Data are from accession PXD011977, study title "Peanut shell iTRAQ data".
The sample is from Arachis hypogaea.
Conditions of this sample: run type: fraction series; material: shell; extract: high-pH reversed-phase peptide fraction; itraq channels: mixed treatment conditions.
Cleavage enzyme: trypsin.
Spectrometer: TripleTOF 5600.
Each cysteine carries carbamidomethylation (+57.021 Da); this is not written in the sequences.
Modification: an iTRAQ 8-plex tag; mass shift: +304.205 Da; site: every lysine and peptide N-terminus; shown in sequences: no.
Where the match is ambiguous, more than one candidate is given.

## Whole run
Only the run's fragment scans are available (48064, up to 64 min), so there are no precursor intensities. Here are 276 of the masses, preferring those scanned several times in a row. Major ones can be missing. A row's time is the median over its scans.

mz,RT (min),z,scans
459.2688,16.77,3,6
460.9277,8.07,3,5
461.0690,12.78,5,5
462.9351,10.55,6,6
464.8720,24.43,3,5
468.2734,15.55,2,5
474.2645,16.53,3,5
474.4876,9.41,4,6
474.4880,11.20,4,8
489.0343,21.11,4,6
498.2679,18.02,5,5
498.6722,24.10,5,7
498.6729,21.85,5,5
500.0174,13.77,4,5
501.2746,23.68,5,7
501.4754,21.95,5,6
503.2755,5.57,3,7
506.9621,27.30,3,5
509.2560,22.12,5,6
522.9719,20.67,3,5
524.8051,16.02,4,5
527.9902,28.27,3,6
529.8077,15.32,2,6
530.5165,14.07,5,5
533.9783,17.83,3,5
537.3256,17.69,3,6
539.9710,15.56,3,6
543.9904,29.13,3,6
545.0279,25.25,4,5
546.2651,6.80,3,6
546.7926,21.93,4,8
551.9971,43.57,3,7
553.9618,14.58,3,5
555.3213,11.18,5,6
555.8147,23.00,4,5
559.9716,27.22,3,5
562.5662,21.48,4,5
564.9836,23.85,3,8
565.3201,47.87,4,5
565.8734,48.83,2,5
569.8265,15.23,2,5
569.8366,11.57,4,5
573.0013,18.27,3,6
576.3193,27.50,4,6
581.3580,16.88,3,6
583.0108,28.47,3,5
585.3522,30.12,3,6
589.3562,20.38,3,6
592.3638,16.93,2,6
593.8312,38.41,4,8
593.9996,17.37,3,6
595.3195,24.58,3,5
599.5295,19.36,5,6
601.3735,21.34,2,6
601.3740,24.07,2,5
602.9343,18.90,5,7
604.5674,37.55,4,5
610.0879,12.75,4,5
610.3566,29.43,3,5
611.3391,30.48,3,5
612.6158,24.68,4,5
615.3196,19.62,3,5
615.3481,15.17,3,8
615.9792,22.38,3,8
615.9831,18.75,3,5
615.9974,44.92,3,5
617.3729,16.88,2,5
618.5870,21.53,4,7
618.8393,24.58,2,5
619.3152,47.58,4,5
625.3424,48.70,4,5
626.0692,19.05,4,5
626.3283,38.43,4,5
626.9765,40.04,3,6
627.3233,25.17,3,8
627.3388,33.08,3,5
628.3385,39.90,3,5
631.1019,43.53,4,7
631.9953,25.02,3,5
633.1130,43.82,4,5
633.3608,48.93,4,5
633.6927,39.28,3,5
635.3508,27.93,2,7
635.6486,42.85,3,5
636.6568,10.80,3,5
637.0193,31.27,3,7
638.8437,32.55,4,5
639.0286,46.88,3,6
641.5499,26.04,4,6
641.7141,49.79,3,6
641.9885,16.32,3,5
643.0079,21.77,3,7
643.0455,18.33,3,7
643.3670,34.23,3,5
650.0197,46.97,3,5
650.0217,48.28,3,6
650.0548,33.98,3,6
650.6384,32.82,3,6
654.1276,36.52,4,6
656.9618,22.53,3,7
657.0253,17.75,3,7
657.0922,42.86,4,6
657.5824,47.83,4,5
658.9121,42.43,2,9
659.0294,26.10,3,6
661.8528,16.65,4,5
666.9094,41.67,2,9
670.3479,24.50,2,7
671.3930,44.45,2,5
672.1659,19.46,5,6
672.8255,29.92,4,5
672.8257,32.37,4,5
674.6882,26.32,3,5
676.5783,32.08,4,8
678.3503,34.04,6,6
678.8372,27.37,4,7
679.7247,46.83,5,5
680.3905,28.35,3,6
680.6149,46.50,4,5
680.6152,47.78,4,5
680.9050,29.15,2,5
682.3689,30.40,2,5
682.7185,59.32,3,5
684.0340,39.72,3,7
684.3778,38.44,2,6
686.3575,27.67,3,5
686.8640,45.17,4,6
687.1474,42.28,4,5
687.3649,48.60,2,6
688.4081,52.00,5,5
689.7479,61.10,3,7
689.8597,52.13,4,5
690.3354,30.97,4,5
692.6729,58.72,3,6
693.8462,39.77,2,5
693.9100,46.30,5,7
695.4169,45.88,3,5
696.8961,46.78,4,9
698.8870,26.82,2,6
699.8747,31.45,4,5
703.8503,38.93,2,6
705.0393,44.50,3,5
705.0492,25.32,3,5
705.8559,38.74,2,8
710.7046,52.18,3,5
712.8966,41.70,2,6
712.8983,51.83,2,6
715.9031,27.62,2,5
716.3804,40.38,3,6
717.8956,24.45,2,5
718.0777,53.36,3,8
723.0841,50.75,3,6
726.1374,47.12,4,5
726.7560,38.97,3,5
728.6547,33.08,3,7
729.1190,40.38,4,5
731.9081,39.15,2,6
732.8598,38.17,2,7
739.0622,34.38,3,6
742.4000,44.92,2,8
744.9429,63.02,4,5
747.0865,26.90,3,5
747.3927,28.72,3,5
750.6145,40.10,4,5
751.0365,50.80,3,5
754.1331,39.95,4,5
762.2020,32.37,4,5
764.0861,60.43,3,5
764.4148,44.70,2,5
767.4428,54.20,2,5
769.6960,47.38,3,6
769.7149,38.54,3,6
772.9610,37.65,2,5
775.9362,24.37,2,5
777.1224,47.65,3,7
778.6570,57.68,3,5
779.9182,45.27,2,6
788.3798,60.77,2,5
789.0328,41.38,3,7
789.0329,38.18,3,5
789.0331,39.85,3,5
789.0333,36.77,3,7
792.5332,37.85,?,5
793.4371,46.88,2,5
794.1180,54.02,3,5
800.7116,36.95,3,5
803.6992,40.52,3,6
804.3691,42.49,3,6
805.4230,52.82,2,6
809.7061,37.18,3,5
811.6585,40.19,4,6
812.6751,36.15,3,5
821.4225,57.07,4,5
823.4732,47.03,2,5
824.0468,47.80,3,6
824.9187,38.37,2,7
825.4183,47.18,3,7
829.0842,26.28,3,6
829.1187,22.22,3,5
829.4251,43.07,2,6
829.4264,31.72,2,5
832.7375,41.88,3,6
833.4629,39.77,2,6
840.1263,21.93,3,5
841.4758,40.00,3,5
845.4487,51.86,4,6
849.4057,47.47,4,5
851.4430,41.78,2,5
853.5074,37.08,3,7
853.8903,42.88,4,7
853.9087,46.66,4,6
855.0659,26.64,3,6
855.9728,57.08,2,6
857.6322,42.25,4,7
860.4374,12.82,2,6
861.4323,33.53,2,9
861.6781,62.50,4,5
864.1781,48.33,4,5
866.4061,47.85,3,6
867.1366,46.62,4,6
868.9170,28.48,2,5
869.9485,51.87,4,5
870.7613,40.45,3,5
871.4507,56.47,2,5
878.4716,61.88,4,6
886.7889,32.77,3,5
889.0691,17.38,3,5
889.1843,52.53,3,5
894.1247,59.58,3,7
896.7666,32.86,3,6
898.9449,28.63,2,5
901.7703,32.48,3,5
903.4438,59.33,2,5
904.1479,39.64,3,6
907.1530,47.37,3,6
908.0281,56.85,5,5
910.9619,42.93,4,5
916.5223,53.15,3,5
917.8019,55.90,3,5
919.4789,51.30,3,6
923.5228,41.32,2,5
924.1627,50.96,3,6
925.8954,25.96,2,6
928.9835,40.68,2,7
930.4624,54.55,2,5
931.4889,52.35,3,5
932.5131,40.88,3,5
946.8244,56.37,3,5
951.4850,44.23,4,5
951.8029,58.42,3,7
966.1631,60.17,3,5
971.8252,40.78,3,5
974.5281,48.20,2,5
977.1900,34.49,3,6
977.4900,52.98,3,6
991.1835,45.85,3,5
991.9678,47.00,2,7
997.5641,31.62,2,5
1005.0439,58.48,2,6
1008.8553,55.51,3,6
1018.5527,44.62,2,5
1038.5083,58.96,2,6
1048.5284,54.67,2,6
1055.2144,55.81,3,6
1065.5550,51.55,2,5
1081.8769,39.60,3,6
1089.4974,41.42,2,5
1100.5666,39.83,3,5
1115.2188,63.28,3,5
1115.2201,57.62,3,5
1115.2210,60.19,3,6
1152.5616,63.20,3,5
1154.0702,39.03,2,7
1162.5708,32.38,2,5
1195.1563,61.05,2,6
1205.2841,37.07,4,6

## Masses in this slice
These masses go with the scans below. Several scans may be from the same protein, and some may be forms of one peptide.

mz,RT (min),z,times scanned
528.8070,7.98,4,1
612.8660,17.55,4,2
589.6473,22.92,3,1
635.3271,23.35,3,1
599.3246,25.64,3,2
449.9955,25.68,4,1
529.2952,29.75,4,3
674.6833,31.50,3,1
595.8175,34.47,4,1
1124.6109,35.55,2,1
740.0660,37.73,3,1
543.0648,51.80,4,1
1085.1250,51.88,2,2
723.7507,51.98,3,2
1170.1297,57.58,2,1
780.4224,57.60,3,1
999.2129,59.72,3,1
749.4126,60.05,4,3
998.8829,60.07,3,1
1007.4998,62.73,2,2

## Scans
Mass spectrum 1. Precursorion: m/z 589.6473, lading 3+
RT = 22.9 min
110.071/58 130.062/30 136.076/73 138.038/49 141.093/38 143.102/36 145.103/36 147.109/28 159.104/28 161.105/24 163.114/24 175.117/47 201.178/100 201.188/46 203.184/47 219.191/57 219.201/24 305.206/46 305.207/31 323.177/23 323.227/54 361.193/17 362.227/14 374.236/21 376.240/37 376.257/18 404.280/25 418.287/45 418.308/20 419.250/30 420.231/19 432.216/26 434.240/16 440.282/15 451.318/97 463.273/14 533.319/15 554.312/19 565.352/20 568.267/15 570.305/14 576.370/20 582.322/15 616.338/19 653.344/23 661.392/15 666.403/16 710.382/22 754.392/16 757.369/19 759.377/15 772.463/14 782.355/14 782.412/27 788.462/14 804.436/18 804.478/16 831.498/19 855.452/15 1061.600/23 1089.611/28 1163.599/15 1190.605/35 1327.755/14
Peaks accounted for: 136.076 is Y immonium, 175.117 is y1, 419.250 is b2, 582.322 is b3, 653.344 is b4, 759.377 is y6, 782.412 is b5
Peptide candidates:
- GGYAEILNVQENR [strong]

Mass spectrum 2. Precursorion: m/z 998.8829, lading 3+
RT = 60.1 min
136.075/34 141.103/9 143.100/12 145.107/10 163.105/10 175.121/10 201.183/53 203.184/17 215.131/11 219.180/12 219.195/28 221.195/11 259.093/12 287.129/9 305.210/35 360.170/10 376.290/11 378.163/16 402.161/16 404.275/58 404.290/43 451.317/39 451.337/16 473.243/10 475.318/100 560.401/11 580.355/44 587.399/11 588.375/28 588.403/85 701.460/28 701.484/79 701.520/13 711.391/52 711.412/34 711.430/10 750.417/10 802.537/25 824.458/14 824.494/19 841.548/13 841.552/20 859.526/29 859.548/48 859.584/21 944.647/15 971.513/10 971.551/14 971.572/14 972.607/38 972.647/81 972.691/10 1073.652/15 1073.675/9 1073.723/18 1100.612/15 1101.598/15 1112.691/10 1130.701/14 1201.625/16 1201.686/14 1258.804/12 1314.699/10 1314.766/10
Peaks accounted for: 136.075 is Y immonium, 305.210 is tag ion, 376.290 is a1, 378.163 is int. TEF, 402.161 is int. TGQD, 404.275 is b1, 451.317 is y1, 475.318 is b2, 560.401 is a3, 580.355 is y2, 588.403 is b3, 701.484 is b4, 711.391 is y3, 802.537 is b5, 824.494 is y4, 841.548 is b6-H2O, 859.548 is b6, 944.647 is a7, 971.551 is y5, 972.647 is b7, 1073.675 is b8, 1100.612 is y6, 1112.691 is b9-H2O, 1130.701 is b9, 1201.625 is y7
Peptide candidates:
- VALITGITGQDGSYLTEFLMEK [very strong]

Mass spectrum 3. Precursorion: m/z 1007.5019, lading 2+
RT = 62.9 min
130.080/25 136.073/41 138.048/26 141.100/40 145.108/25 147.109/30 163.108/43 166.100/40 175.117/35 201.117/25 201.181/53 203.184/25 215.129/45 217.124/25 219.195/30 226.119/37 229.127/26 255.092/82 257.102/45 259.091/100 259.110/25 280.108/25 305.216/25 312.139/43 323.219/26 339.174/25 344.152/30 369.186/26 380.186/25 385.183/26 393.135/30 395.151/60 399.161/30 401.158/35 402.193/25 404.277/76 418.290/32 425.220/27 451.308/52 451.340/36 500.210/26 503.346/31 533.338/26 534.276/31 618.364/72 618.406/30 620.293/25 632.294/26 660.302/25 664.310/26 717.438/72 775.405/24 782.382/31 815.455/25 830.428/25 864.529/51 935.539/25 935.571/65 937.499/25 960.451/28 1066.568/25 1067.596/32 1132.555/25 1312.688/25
Peaks accounted for: no assignments
Peptide candidates: unassigned

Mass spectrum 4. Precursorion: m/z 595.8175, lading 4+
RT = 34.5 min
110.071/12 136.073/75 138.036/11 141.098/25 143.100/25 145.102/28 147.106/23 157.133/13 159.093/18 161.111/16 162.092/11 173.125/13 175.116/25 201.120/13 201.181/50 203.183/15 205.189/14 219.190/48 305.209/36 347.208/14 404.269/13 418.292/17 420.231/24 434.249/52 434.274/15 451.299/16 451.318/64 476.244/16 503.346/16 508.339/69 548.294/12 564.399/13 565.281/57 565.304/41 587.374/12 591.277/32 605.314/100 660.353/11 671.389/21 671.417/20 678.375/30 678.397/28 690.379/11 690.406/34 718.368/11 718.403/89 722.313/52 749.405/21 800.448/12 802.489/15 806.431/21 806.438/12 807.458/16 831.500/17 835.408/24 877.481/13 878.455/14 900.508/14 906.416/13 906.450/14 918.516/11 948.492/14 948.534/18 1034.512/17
Peaks accounted for: 136.073 is Y immonium, 420.231 is b1, 451.318 is y1, 508.339 is y2, 548.294 is b3, 605.314 is b4, 690.406 is a5, 718.403 is b5, 800.448 is y4, 831.500 is b6, 900.508 is b7-H2O, 918.516 is b7
Peptide candidates:
- DAGGLISIAEYGQEYGK via the M+1 peak [moderate]
- DAGGLISIAEYGQ(+0.98)EYGK [very weak]

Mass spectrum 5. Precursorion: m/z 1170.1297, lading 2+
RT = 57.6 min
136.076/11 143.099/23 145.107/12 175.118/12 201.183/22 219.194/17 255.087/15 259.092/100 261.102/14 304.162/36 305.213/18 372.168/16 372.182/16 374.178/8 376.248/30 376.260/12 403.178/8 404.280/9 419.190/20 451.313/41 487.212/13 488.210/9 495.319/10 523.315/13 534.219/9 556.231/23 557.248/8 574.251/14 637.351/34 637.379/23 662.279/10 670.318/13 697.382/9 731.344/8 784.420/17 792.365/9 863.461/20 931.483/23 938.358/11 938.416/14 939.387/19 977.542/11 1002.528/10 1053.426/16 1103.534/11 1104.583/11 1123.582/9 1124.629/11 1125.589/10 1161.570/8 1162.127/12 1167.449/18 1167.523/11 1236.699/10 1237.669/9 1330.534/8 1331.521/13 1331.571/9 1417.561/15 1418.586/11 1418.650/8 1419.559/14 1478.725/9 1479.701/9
Peaks accounted for: 305.213 is tag ion, 376.248 is b1, 451.313 is y1, 488.210 is int. FNPE, 495.319 is a2, 523.315 is b2, 637.351 is b3, 697.382 is y3, 784.420 is y4, 863.461 is b5, 931.483 is y5, 1002.528 is y6, 1236.699 is b8
Peptide candidates:
- AFNPELFLTAFSMDK [very strong]

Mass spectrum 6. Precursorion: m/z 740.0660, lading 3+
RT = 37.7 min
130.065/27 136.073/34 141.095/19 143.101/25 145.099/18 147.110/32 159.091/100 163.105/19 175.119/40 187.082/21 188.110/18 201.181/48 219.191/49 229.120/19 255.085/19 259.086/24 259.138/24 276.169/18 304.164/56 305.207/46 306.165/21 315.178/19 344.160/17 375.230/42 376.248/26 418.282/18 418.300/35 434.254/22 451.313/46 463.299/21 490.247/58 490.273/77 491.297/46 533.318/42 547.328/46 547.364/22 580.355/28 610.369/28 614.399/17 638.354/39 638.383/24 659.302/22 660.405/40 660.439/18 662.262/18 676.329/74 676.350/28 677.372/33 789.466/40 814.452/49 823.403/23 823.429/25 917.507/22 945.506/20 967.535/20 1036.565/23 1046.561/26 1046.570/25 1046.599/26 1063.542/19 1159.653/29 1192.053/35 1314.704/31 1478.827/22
Peaks accounted for: 434.254 is b1, 451.313 is y1, 580.355 is y2, 789.466 is b4, 814.452 is y4, 917.507 is b5, 945.506 is y5, 1046.570 is b6, 1159.653 is b7
Peptide candidates:
- ELLEQELGGMSFEK [strong]

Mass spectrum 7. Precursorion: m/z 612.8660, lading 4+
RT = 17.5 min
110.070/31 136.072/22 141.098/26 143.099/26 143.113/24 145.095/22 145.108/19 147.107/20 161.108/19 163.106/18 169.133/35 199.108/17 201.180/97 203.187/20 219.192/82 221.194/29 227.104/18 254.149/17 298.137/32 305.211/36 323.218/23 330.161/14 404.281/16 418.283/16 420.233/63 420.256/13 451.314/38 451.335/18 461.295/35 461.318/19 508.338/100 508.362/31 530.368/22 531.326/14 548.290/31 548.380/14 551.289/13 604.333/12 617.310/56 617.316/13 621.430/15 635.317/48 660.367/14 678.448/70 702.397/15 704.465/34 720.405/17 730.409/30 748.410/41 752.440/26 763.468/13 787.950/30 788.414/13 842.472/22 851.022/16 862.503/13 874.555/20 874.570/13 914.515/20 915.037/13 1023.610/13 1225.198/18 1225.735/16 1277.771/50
Peaks accounted for: 254.149 is int. PVG, 298.137 is int. PEA, 305.211 is tag ion, 420.233 is b1, 451.314 is y1, 508.338 is y2, 548.290 is b2, 617.316 is b3-H2O, 621.430 is y3, 678.448 is y4, 730.409 is b4-H2O, 748.410 is b4, 752.440 is b8^2, 787.950 is b9^2, 851.022 is y11^2, 874.570 is y6, 914.515 is b12^2, 1277.771 is b6
Peptide candidates:
- DQSLPKPEAPVGLGK [very strong]

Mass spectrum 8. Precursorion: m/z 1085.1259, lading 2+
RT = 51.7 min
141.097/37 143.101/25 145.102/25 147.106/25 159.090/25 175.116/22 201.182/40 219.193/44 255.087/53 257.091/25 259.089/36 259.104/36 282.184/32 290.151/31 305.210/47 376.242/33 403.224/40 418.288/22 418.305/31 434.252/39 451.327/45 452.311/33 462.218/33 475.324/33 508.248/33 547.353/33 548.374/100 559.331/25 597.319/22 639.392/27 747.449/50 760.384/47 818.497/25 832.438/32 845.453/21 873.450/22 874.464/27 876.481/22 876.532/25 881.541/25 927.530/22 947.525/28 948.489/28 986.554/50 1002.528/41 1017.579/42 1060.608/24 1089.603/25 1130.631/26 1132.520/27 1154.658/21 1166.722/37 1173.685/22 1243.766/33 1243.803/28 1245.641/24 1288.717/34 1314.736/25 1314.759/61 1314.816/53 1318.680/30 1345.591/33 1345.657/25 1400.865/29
Peaks accounted for: 305.210 is tag ion, 418.288 is b1, 639.392 is y3, 747.449 is b4, 876.481 is b5, 947.525 is b6, 1060.608 is b7, 1173.685 is b8, 1288.717 is b9
Peptide candidates:
- LTLDEALLDLESTK [strong]

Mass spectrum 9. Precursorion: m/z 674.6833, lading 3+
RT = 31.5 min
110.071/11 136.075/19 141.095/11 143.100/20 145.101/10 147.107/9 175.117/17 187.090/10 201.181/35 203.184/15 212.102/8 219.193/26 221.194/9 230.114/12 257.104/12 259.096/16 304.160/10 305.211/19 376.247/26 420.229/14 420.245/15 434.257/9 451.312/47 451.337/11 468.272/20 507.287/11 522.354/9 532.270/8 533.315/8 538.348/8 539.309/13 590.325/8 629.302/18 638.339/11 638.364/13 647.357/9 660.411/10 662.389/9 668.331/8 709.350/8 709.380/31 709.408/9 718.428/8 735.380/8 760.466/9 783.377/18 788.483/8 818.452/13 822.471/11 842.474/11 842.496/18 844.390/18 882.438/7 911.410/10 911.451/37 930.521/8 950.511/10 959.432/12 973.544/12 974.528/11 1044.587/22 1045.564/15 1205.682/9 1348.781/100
Peaks accounted for: 175.117 is y1, 304.160 is y2, 305.211 is tag ion, 420.245 is b1, 539.309 is a2, 629.302 is y5, 638.339 is b3, 709.380 is b4, 822.471 is b5, 844.390 is y8, 950.511 is b6, 959.432 is y9
Peptide candidates:
- DFAALQLDSGAPPMER [very strong]

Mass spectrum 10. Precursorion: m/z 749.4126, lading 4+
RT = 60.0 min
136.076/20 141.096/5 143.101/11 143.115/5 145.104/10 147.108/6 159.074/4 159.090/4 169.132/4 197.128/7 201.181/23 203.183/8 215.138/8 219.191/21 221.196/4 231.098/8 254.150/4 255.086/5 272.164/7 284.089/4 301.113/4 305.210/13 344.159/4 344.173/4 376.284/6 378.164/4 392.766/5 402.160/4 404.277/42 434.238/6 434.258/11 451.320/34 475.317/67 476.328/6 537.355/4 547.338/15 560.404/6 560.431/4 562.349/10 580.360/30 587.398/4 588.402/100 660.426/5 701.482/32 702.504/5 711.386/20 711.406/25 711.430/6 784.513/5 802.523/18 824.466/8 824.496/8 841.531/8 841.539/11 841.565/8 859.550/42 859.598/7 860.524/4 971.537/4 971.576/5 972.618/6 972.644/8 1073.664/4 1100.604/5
Same neutral mass as scan 2, in a different charge state and at about the same time. The peaks in common include that scan's b6, b7, y1, y2, y3, y4, y5 and y6.
Peaks accounted for: 136.076 is Y immonium, 197.128 is int. IT-H2O, 215.138 is int. IT, 231.098 is int. TE, 301.113 is int. GQD, 305.210 is tag ion, 376.284 is a1, 378.164 is int. TEF, 402.160 is int. TGQD, 404.277 is b1, 451.320 is y1, 475.317 is b2, 560.404 is a3, 562.349 is y2-H2O, 580.360 is y2, 588.402 is b3, 701.482 is b4, 711.406 is y3, 784.513 is b5-H2O, 802.523 is b5, 824.496 is y4, 841.539 is b6-H2O, 859.550 is b6, 971.537 is y5, 972.644 is b7, 1100.604 is y6
Peptide candidates:
- VALITGITGQDGSYLTEFLMEK [very strong]

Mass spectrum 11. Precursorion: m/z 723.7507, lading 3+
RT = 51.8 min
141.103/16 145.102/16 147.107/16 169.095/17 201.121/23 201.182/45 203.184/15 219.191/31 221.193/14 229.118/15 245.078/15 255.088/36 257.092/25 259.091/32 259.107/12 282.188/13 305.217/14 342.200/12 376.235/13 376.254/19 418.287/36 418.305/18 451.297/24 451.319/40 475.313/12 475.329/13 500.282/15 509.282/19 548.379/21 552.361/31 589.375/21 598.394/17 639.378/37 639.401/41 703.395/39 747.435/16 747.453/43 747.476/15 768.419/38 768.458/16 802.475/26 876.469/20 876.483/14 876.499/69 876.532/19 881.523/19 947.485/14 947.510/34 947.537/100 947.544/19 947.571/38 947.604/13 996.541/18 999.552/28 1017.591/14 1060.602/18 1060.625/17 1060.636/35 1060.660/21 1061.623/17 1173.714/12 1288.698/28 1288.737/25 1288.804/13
The same neutral mass as scan 8, at another charge and at about the same time. The peaks in common include that scan's b4, b5, b6, b7, b9 and y3.
Peaks accounted for: 418.305 is b1, 451.319 is y1, 552.361 is y2, 639.401 is y3, 703.395 is y10-NH3^2, 747.453 is b4, 876.483 is y13^2, 876.499 is b5, 881.523 is y5, 947.537 is b6, 996.541 is y6, 1060.625 is b7, 1061.623 is b7 iso1, 1173.714 is b8, 1288.737 is b9
Peptide candidates:
- LTLDEALLDLESTK [very strong]

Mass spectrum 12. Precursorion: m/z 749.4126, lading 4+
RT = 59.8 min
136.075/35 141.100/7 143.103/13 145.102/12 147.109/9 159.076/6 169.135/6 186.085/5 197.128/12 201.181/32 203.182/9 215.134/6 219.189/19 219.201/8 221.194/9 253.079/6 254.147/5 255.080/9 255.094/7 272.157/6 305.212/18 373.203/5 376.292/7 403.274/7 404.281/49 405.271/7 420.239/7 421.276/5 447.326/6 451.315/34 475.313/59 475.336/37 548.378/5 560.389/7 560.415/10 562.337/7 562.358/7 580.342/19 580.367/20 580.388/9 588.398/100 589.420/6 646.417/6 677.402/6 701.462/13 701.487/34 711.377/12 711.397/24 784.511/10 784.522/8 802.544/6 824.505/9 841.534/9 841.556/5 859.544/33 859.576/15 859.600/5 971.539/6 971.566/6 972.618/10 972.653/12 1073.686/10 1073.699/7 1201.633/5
The same precursor as scan 10 and at about the same time. Recurring here: that scan's b2, b3, b4, b6, b7, y1, y2 and y3.
Peaks accounted for: 136.075 is Y immonium, 159.076 is int. TG, 186.085 is int. GQ, 305.212 is tag ion, 376.292 is a1, 404.281 is b1, 447.326 is a2, 451.315 is y1, 475.313 is b2, 560.415 is a3, 562.358 is y2-H2O, 580.367 is y2, 588.398 is b3, 701.487 is b4, 711.397 is y3, 784.522 is b5-H2O, 802.544 is b5, 841.556 is b6-H2O, 859.544 is b6, 971.566 is y5, 972.653 is b7, 1073.686 is b8, 1201.633 is y7
Peptide candidates:
- VALITGITGQDGSYLTEFLMEK [very strong]

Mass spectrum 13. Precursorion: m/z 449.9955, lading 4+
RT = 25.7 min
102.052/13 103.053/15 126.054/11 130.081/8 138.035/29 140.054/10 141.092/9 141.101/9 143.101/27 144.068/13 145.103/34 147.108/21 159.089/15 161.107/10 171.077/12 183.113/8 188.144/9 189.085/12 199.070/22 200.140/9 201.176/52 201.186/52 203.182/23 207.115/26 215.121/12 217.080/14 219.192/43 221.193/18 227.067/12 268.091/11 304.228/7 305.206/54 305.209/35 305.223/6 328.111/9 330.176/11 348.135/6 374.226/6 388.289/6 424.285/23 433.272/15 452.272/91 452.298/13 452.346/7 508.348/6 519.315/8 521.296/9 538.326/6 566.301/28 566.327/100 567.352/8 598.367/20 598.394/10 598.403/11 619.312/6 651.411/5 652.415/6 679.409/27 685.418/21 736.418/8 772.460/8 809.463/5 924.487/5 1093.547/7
Peaks accounted for: 424.285 is a1, 452.272 is b1, 538.326 is a2, 566.327 is b2, 598.394 is y2, 651.411 is a3, 652.415 is a3 iso1, 679.409 is b3, 685.418 is y3, 772.460 is y4, 1093.547 is b7-H2O
Peptide candidates:
- FNLEDTSSFK via the M+1 peak [very strong]

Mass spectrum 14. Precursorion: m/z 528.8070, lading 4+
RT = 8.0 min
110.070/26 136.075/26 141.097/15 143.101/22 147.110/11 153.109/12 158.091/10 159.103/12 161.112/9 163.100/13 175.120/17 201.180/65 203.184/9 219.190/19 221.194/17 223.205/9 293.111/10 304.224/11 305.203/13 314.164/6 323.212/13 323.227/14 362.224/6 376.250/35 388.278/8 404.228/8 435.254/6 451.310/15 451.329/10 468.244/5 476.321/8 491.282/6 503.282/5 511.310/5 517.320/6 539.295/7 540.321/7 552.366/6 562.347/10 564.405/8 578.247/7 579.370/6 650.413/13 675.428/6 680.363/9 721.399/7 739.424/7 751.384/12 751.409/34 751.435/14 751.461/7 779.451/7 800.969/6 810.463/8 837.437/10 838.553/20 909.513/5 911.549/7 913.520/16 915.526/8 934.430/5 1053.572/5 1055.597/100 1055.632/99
Peaks accounted for: no assignments
Peptide candidates: not identified

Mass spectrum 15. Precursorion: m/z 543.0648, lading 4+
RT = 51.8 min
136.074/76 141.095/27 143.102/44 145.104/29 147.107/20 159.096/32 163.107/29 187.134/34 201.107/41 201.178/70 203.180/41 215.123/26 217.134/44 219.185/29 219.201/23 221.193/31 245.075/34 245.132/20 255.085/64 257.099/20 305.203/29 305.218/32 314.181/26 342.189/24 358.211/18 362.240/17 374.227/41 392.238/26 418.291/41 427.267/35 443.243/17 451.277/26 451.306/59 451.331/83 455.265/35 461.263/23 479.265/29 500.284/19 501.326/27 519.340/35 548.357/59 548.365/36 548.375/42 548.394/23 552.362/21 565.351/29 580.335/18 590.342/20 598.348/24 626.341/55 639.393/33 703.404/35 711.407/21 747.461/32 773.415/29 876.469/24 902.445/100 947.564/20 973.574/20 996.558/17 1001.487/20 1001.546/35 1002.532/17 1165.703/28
Same neutral mass as scan 11, at another charge and at about the same time. Shared peaks include that scan's b4, y2, y3, y6 and y13^2.
Peaks accounted for: 418.291 is b1, 451.306 is y1, 501.326 is b2-H2O, 519.340 is b2, 552.362 is y2, 639.393 is y3, 703.404 is y10-NH3^2, 747.461 is b4, 876.469 is y13^2, 996.558 is y6
Peptide candidates:
- LTLDEALLDLESTK [strong]

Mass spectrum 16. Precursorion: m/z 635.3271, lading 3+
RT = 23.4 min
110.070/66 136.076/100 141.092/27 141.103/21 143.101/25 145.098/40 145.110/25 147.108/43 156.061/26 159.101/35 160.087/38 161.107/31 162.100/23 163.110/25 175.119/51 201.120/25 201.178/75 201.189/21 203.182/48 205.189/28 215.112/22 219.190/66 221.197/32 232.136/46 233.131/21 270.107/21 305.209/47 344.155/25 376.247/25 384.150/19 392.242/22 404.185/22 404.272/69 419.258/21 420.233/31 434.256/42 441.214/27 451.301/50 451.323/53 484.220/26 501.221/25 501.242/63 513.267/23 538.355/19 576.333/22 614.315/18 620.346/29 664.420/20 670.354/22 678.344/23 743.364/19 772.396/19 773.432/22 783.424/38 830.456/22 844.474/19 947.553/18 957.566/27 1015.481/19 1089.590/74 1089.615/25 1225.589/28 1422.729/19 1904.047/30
Peaks accounted for: 136.076 is Y immonium, 175.119 is y1, 215.112 is y2-NH3, 232.136 is y2, 404.185 is y4, 484.220 is y5-NH3, 501.242 is y5, 614.315 is y6, 772.396 is y8, 783.424 is b4
Peptide candidates:
- VYTDYSVTGIPGDGR [very strong]

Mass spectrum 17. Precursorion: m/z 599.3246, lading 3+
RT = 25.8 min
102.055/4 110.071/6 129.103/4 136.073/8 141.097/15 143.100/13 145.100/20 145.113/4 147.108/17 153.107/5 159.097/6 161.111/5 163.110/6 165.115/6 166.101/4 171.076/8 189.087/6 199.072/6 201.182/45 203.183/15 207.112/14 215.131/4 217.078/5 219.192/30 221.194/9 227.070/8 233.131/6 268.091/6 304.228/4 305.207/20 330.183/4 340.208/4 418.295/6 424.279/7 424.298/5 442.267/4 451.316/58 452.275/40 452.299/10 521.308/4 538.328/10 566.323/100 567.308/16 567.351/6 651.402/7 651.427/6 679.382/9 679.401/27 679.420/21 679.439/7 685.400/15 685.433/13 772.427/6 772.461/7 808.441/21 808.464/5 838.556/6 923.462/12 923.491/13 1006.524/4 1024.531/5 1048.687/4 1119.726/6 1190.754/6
Peaks accounted for: 102.055 is E immonium, 424.279 is a1, 451.316 is y1, 452.275 is b1, 538.328 is a2, 566.323 is b2, 651.402 is a3, 679.401 is b3, 772.461 is y4, 808.441 is b4, 923.491 is b5, 1006.524 is b6-H2O, 1024.531 is b6
Peptide candidates:
- FNLEDTSSFK [very strong]

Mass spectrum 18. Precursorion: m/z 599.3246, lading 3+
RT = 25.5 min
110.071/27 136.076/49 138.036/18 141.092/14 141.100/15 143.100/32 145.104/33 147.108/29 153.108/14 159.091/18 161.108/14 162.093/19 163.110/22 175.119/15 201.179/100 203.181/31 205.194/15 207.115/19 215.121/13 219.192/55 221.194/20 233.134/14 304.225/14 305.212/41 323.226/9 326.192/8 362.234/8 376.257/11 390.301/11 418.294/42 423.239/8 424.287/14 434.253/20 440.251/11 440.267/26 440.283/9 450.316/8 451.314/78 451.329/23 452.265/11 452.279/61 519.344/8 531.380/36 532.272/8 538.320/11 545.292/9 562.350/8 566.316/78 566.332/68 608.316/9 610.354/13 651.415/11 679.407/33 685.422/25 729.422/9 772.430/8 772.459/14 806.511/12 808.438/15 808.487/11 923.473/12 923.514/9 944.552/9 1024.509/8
Same precursor as scan 17 and at about the same time. The peaks in common include scan 17's b1, b2, b3, b4, b5, b6, y1 and y4.
Peaks accounted for: 305.212 is tag ion, 424.287 is a1, 451.314 is y1, 452.279 is b1, 538.320 is a2, 566.316 is b2, 651.415 is a3, 679.407 is b3, 685.422 is y3, 772.459 is y4, 808.438 is b4, 923.473 is b5, 1024.509 is b6
Peptide candidates:
- FNLEDTSSFK [very strong]

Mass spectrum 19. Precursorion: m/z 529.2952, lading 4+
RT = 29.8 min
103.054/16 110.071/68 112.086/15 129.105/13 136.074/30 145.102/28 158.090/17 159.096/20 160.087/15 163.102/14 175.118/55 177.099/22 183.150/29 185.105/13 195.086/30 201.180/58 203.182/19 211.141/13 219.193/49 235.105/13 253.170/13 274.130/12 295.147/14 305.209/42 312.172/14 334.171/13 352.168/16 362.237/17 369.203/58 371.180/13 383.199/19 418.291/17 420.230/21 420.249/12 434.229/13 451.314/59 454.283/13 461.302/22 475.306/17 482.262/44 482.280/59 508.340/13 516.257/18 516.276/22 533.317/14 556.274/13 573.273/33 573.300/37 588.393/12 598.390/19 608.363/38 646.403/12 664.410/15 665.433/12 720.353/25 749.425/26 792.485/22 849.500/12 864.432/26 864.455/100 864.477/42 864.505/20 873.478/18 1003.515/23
Peaks accounted for: 110.071 is H immonium, 362.237 is b1, 451.314 is y1, 461.302 is b2, 598.390 is y2, 608.363 is b3, 1003.515 is b6
Peptide candidates:
- GVFHEELEGTIFK [very strong]

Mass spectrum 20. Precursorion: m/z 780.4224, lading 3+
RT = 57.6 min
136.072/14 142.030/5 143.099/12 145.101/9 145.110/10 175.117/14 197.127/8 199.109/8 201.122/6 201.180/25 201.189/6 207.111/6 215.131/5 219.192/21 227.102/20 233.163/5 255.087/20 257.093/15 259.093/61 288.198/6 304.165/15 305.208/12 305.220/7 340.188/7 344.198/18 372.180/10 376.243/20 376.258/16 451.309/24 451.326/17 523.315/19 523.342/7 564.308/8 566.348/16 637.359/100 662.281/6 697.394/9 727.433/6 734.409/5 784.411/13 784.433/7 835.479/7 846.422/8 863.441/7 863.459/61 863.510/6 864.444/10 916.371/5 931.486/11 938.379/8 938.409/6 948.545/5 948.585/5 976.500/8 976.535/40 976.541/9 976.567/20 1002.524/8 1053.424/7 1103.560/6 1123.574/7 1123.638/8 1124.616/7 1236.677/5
Same neutral mass as scan 5, at another charge and at about the same time. Recurring here: that scan's b2, b3, b5, b8, y3, y4, y5 and y6.
Peaks accounted for: 340.188 is y3-H2O^2, 376.243 is b1, 451.326 is y1, 523.315 is b2, 566.348 is y2, 637.359 is b3, 697.394 is y3, 734.409 is b4, 784.411 is y4, 846.422 is b5-NH3, 863.459 is b5, 931.486 is y5, 948.545 is a6, 976.541 is b6, 1002.524 is y6, 1103.560 is y7, 1236.677 is b8
Peptide candidates:
- AFNPELFLTAFSMDK [very strong]

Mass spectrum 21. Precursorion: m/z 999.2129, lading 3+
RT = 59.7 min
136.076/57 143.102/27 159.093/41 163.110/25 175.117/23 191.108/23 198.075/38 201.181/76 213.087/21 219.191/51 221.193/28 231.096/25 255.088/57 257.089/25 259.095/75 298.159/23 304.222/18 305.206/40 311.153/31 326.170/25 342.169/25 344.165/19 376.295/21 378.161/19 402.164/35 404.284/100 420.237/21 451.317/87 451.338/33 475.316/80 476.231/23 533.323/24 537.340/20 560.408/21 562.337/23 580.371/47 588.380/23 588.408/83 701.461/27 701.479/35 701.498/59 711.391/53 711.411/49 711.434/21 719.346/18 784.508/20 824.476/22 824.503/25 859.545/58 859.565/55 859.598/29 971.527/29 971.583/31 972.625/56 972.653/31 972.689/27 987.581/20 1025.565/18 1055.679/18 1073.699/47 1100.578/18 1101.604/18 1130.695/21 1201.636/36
Peaks accounted for: 136.076 is Y immonium, 402.164 is int. TGQD, 404.284 is b1, 451.317 is y1, 475.316 is b2, 560.408 is a3, 580.371 is y2, 588.408 is b3, 701.479 is b4, 711.411 is y3, 784.508 is b5-H2O, 824.476 is y4, 859.565 is b6, 972.653 is b7, 1055.679 is b8-H2O, 1073.699 is b8, 1100.578 is y6, 1130.695 is b9, 1201.636 is y7
Peptide candidates:
- VALITGITGQDGSYLTEFLMEK via the M+1 peak [very strong]

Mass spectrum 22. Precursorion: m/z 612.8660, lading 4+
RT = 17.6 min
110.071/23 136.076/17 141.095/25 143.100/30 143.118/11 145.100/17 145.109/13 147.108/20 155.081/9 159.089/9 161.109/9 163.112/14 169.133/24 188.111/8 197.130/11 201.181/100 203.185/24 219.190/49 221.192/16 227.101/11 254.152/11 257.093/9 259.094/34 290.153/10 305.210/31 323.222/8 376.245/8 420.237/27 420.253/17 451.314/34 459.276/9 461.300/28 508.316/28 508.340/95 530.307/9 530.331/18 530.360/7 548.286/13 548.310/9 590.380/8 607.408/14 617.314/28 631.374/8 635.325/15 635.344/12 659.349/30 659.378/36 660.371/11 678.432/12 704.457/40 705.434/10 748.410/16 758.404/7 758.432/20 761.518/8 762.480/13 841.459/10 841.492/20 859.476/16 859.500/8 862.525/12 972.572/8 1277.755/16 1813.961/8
The same precursor as scan 7 and at about the same time. The peaks in common include scan 7's b1, b4, b6, y1, y2 and y4.
Peaks accounted for: 305.210 is tag ion, 420.237 is b1, 451.314 is y1, 508.340 is y2, 617.314 is b3-H2O, 635.325 is b3, 678.432 is y4, 748.410 is b4, 1277.755 is b6
Peptide candidates:
- DQSLPKPEAPVGLGK [very strong]

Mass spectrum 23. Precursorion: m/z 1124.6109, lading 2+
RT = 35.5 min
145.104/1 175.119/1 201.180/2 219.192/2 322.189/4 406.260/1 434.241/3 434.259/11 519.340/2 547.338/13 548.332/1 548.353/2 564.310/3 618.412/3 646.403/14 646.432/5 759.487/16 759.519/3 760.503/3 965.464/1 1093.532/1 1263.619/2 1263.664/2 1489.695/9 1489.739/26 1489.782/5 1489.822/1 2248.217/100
Peaks accounted for: 175.119 is y1, 322.189 is y2, 406.260 is a1, 434.259 is b1, 519.340 is a2, 547.338 is b2, 564.310 is y4, 618.412 is a3, 646.403 is b3, 759.487 is b4, 965.464 is y8, 1093.532 is y9, 1263.619 is y11, 1489.739 is y13, 2248.217 is p
Peptide candidates:
- ELVLPEGIQSGQEIEFR [very strong]

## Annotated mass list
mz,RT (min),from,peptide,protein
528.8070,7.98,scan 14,no label,-
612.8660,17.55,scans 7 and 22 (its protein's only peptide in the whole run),DQSLPKPEAPVGLGK,Clustered mitochondria protein homolog (A0A445BZL8) (rests on one peptide)
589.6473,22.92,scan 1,GGYAEILNVQENR,MalT-like TPR region domain-containing protein (A0A445DG49)
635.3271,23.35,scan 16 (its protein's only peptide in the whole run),VYTDYSVTGIPGDGR,Ubiquitin thioesterase OTU (A0A445ED98) (rests on one peptide)
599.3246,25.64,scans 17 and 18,FNLEDTSSFK,4-alpha-glucanotransferase (A0A445CRL1)
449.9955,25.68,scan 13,FNLEDTSSFK via the M+1 peak,4-alpha-glucanotransferase (A0A445CRL1)
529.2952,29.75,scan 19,GVFHEELEGTIFK,Cupin type-1 domain-containing protein (A0A444YGS2)
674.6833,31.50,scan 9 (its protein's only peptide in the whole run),DFAALQLDSGAPPMER,PB1-like domain-containing protein (A0A445AY57) (rests on one peptide)
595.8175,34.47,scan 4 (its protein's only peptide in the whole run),DAGGLISIAEYGQEYGK via the M+1 peak (uncertain),Ubiquitin thioesterase OTU (A0A445ED98) (rests on one peptide)
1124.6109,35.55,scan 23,ELVLPEGIQSGQEIEFR,4-alpha-glucanotransferase (A0A445CRL1)
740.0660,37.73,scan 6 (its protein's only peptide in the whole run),ELLEQELGGMSFEK,Lipoxygenase (A0A445DLT0) (rests on one peptide)
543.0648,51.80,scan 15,LTLDEALLDLESTK,MalT-like TPR region domain-containing protein (A0A445DG49)
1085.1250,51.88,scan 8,LTLDEALLDLESTK,MalT-like TPR region domain-containing protein (A0A445DG49)
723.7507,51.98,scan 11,LTLDEALLDLESTK,MalT-like TPR region domain-containing protein (A0A445DG49)
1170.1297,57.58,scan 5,AFNPELFLTAFSMDK,Cupin type-1 domain-containing protein (A0A444YGS2)
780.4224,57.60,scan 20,AFNPELFLTAFSMDK,Cupin type-1 domain-containing protein (A0A444YGS2)
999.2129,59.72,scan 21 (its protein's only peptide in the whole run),VALITGITGQDGSYLTEFLMEK via the M+1 peak,"GDP-mannose 4,6-dehydratase (A0A444WR57) (rests on one peptide)"
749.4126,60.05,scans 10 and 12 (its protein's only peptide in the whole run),VALITGITGQDGSYLTEFLMEK,"GDP-mannose 4,6-dehydratase (A0A444WR57) (rests on one peptide)"
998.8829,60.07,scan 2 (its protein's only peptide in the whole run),VALITGITGQDGSYLTEFLMEK,"GDP-mannose 4,6-dehydratase (A0A444WR57) (rests on one peptide)"
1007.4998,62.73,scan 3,no label,-

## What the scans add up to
- Scans 1, 8, 11 and 15: 2 peptides of MalT-like TPR region domain-containing protein (Ahy_A04g019521, A0A445DG49). These scans cover residues 384-396 and 416-429 of its 451 residues.
- Scans 4 and 16: 2 peptides of Ubiquitin thioesterase OTU (Ahy_A02g007675, A0A445ED98). These scans cover residues 182-196 and 288-304 of its 333 residues.
- Scans 5, 19 and 20: 2 peptides of Cupin type-1 domain-containing protein (Ahy_B06g079954, A0A444YGS2). These scans cover residues 209-223 and 237-249 of its 466 residues.
- Scans 13, 17, 18 and 23: 2 peptides of 4-alpha-glucanotransferase (Ahy_A06g028750, A0A445CRL1). These scans cover residues 95-111 and 680-689 of its 942 residues.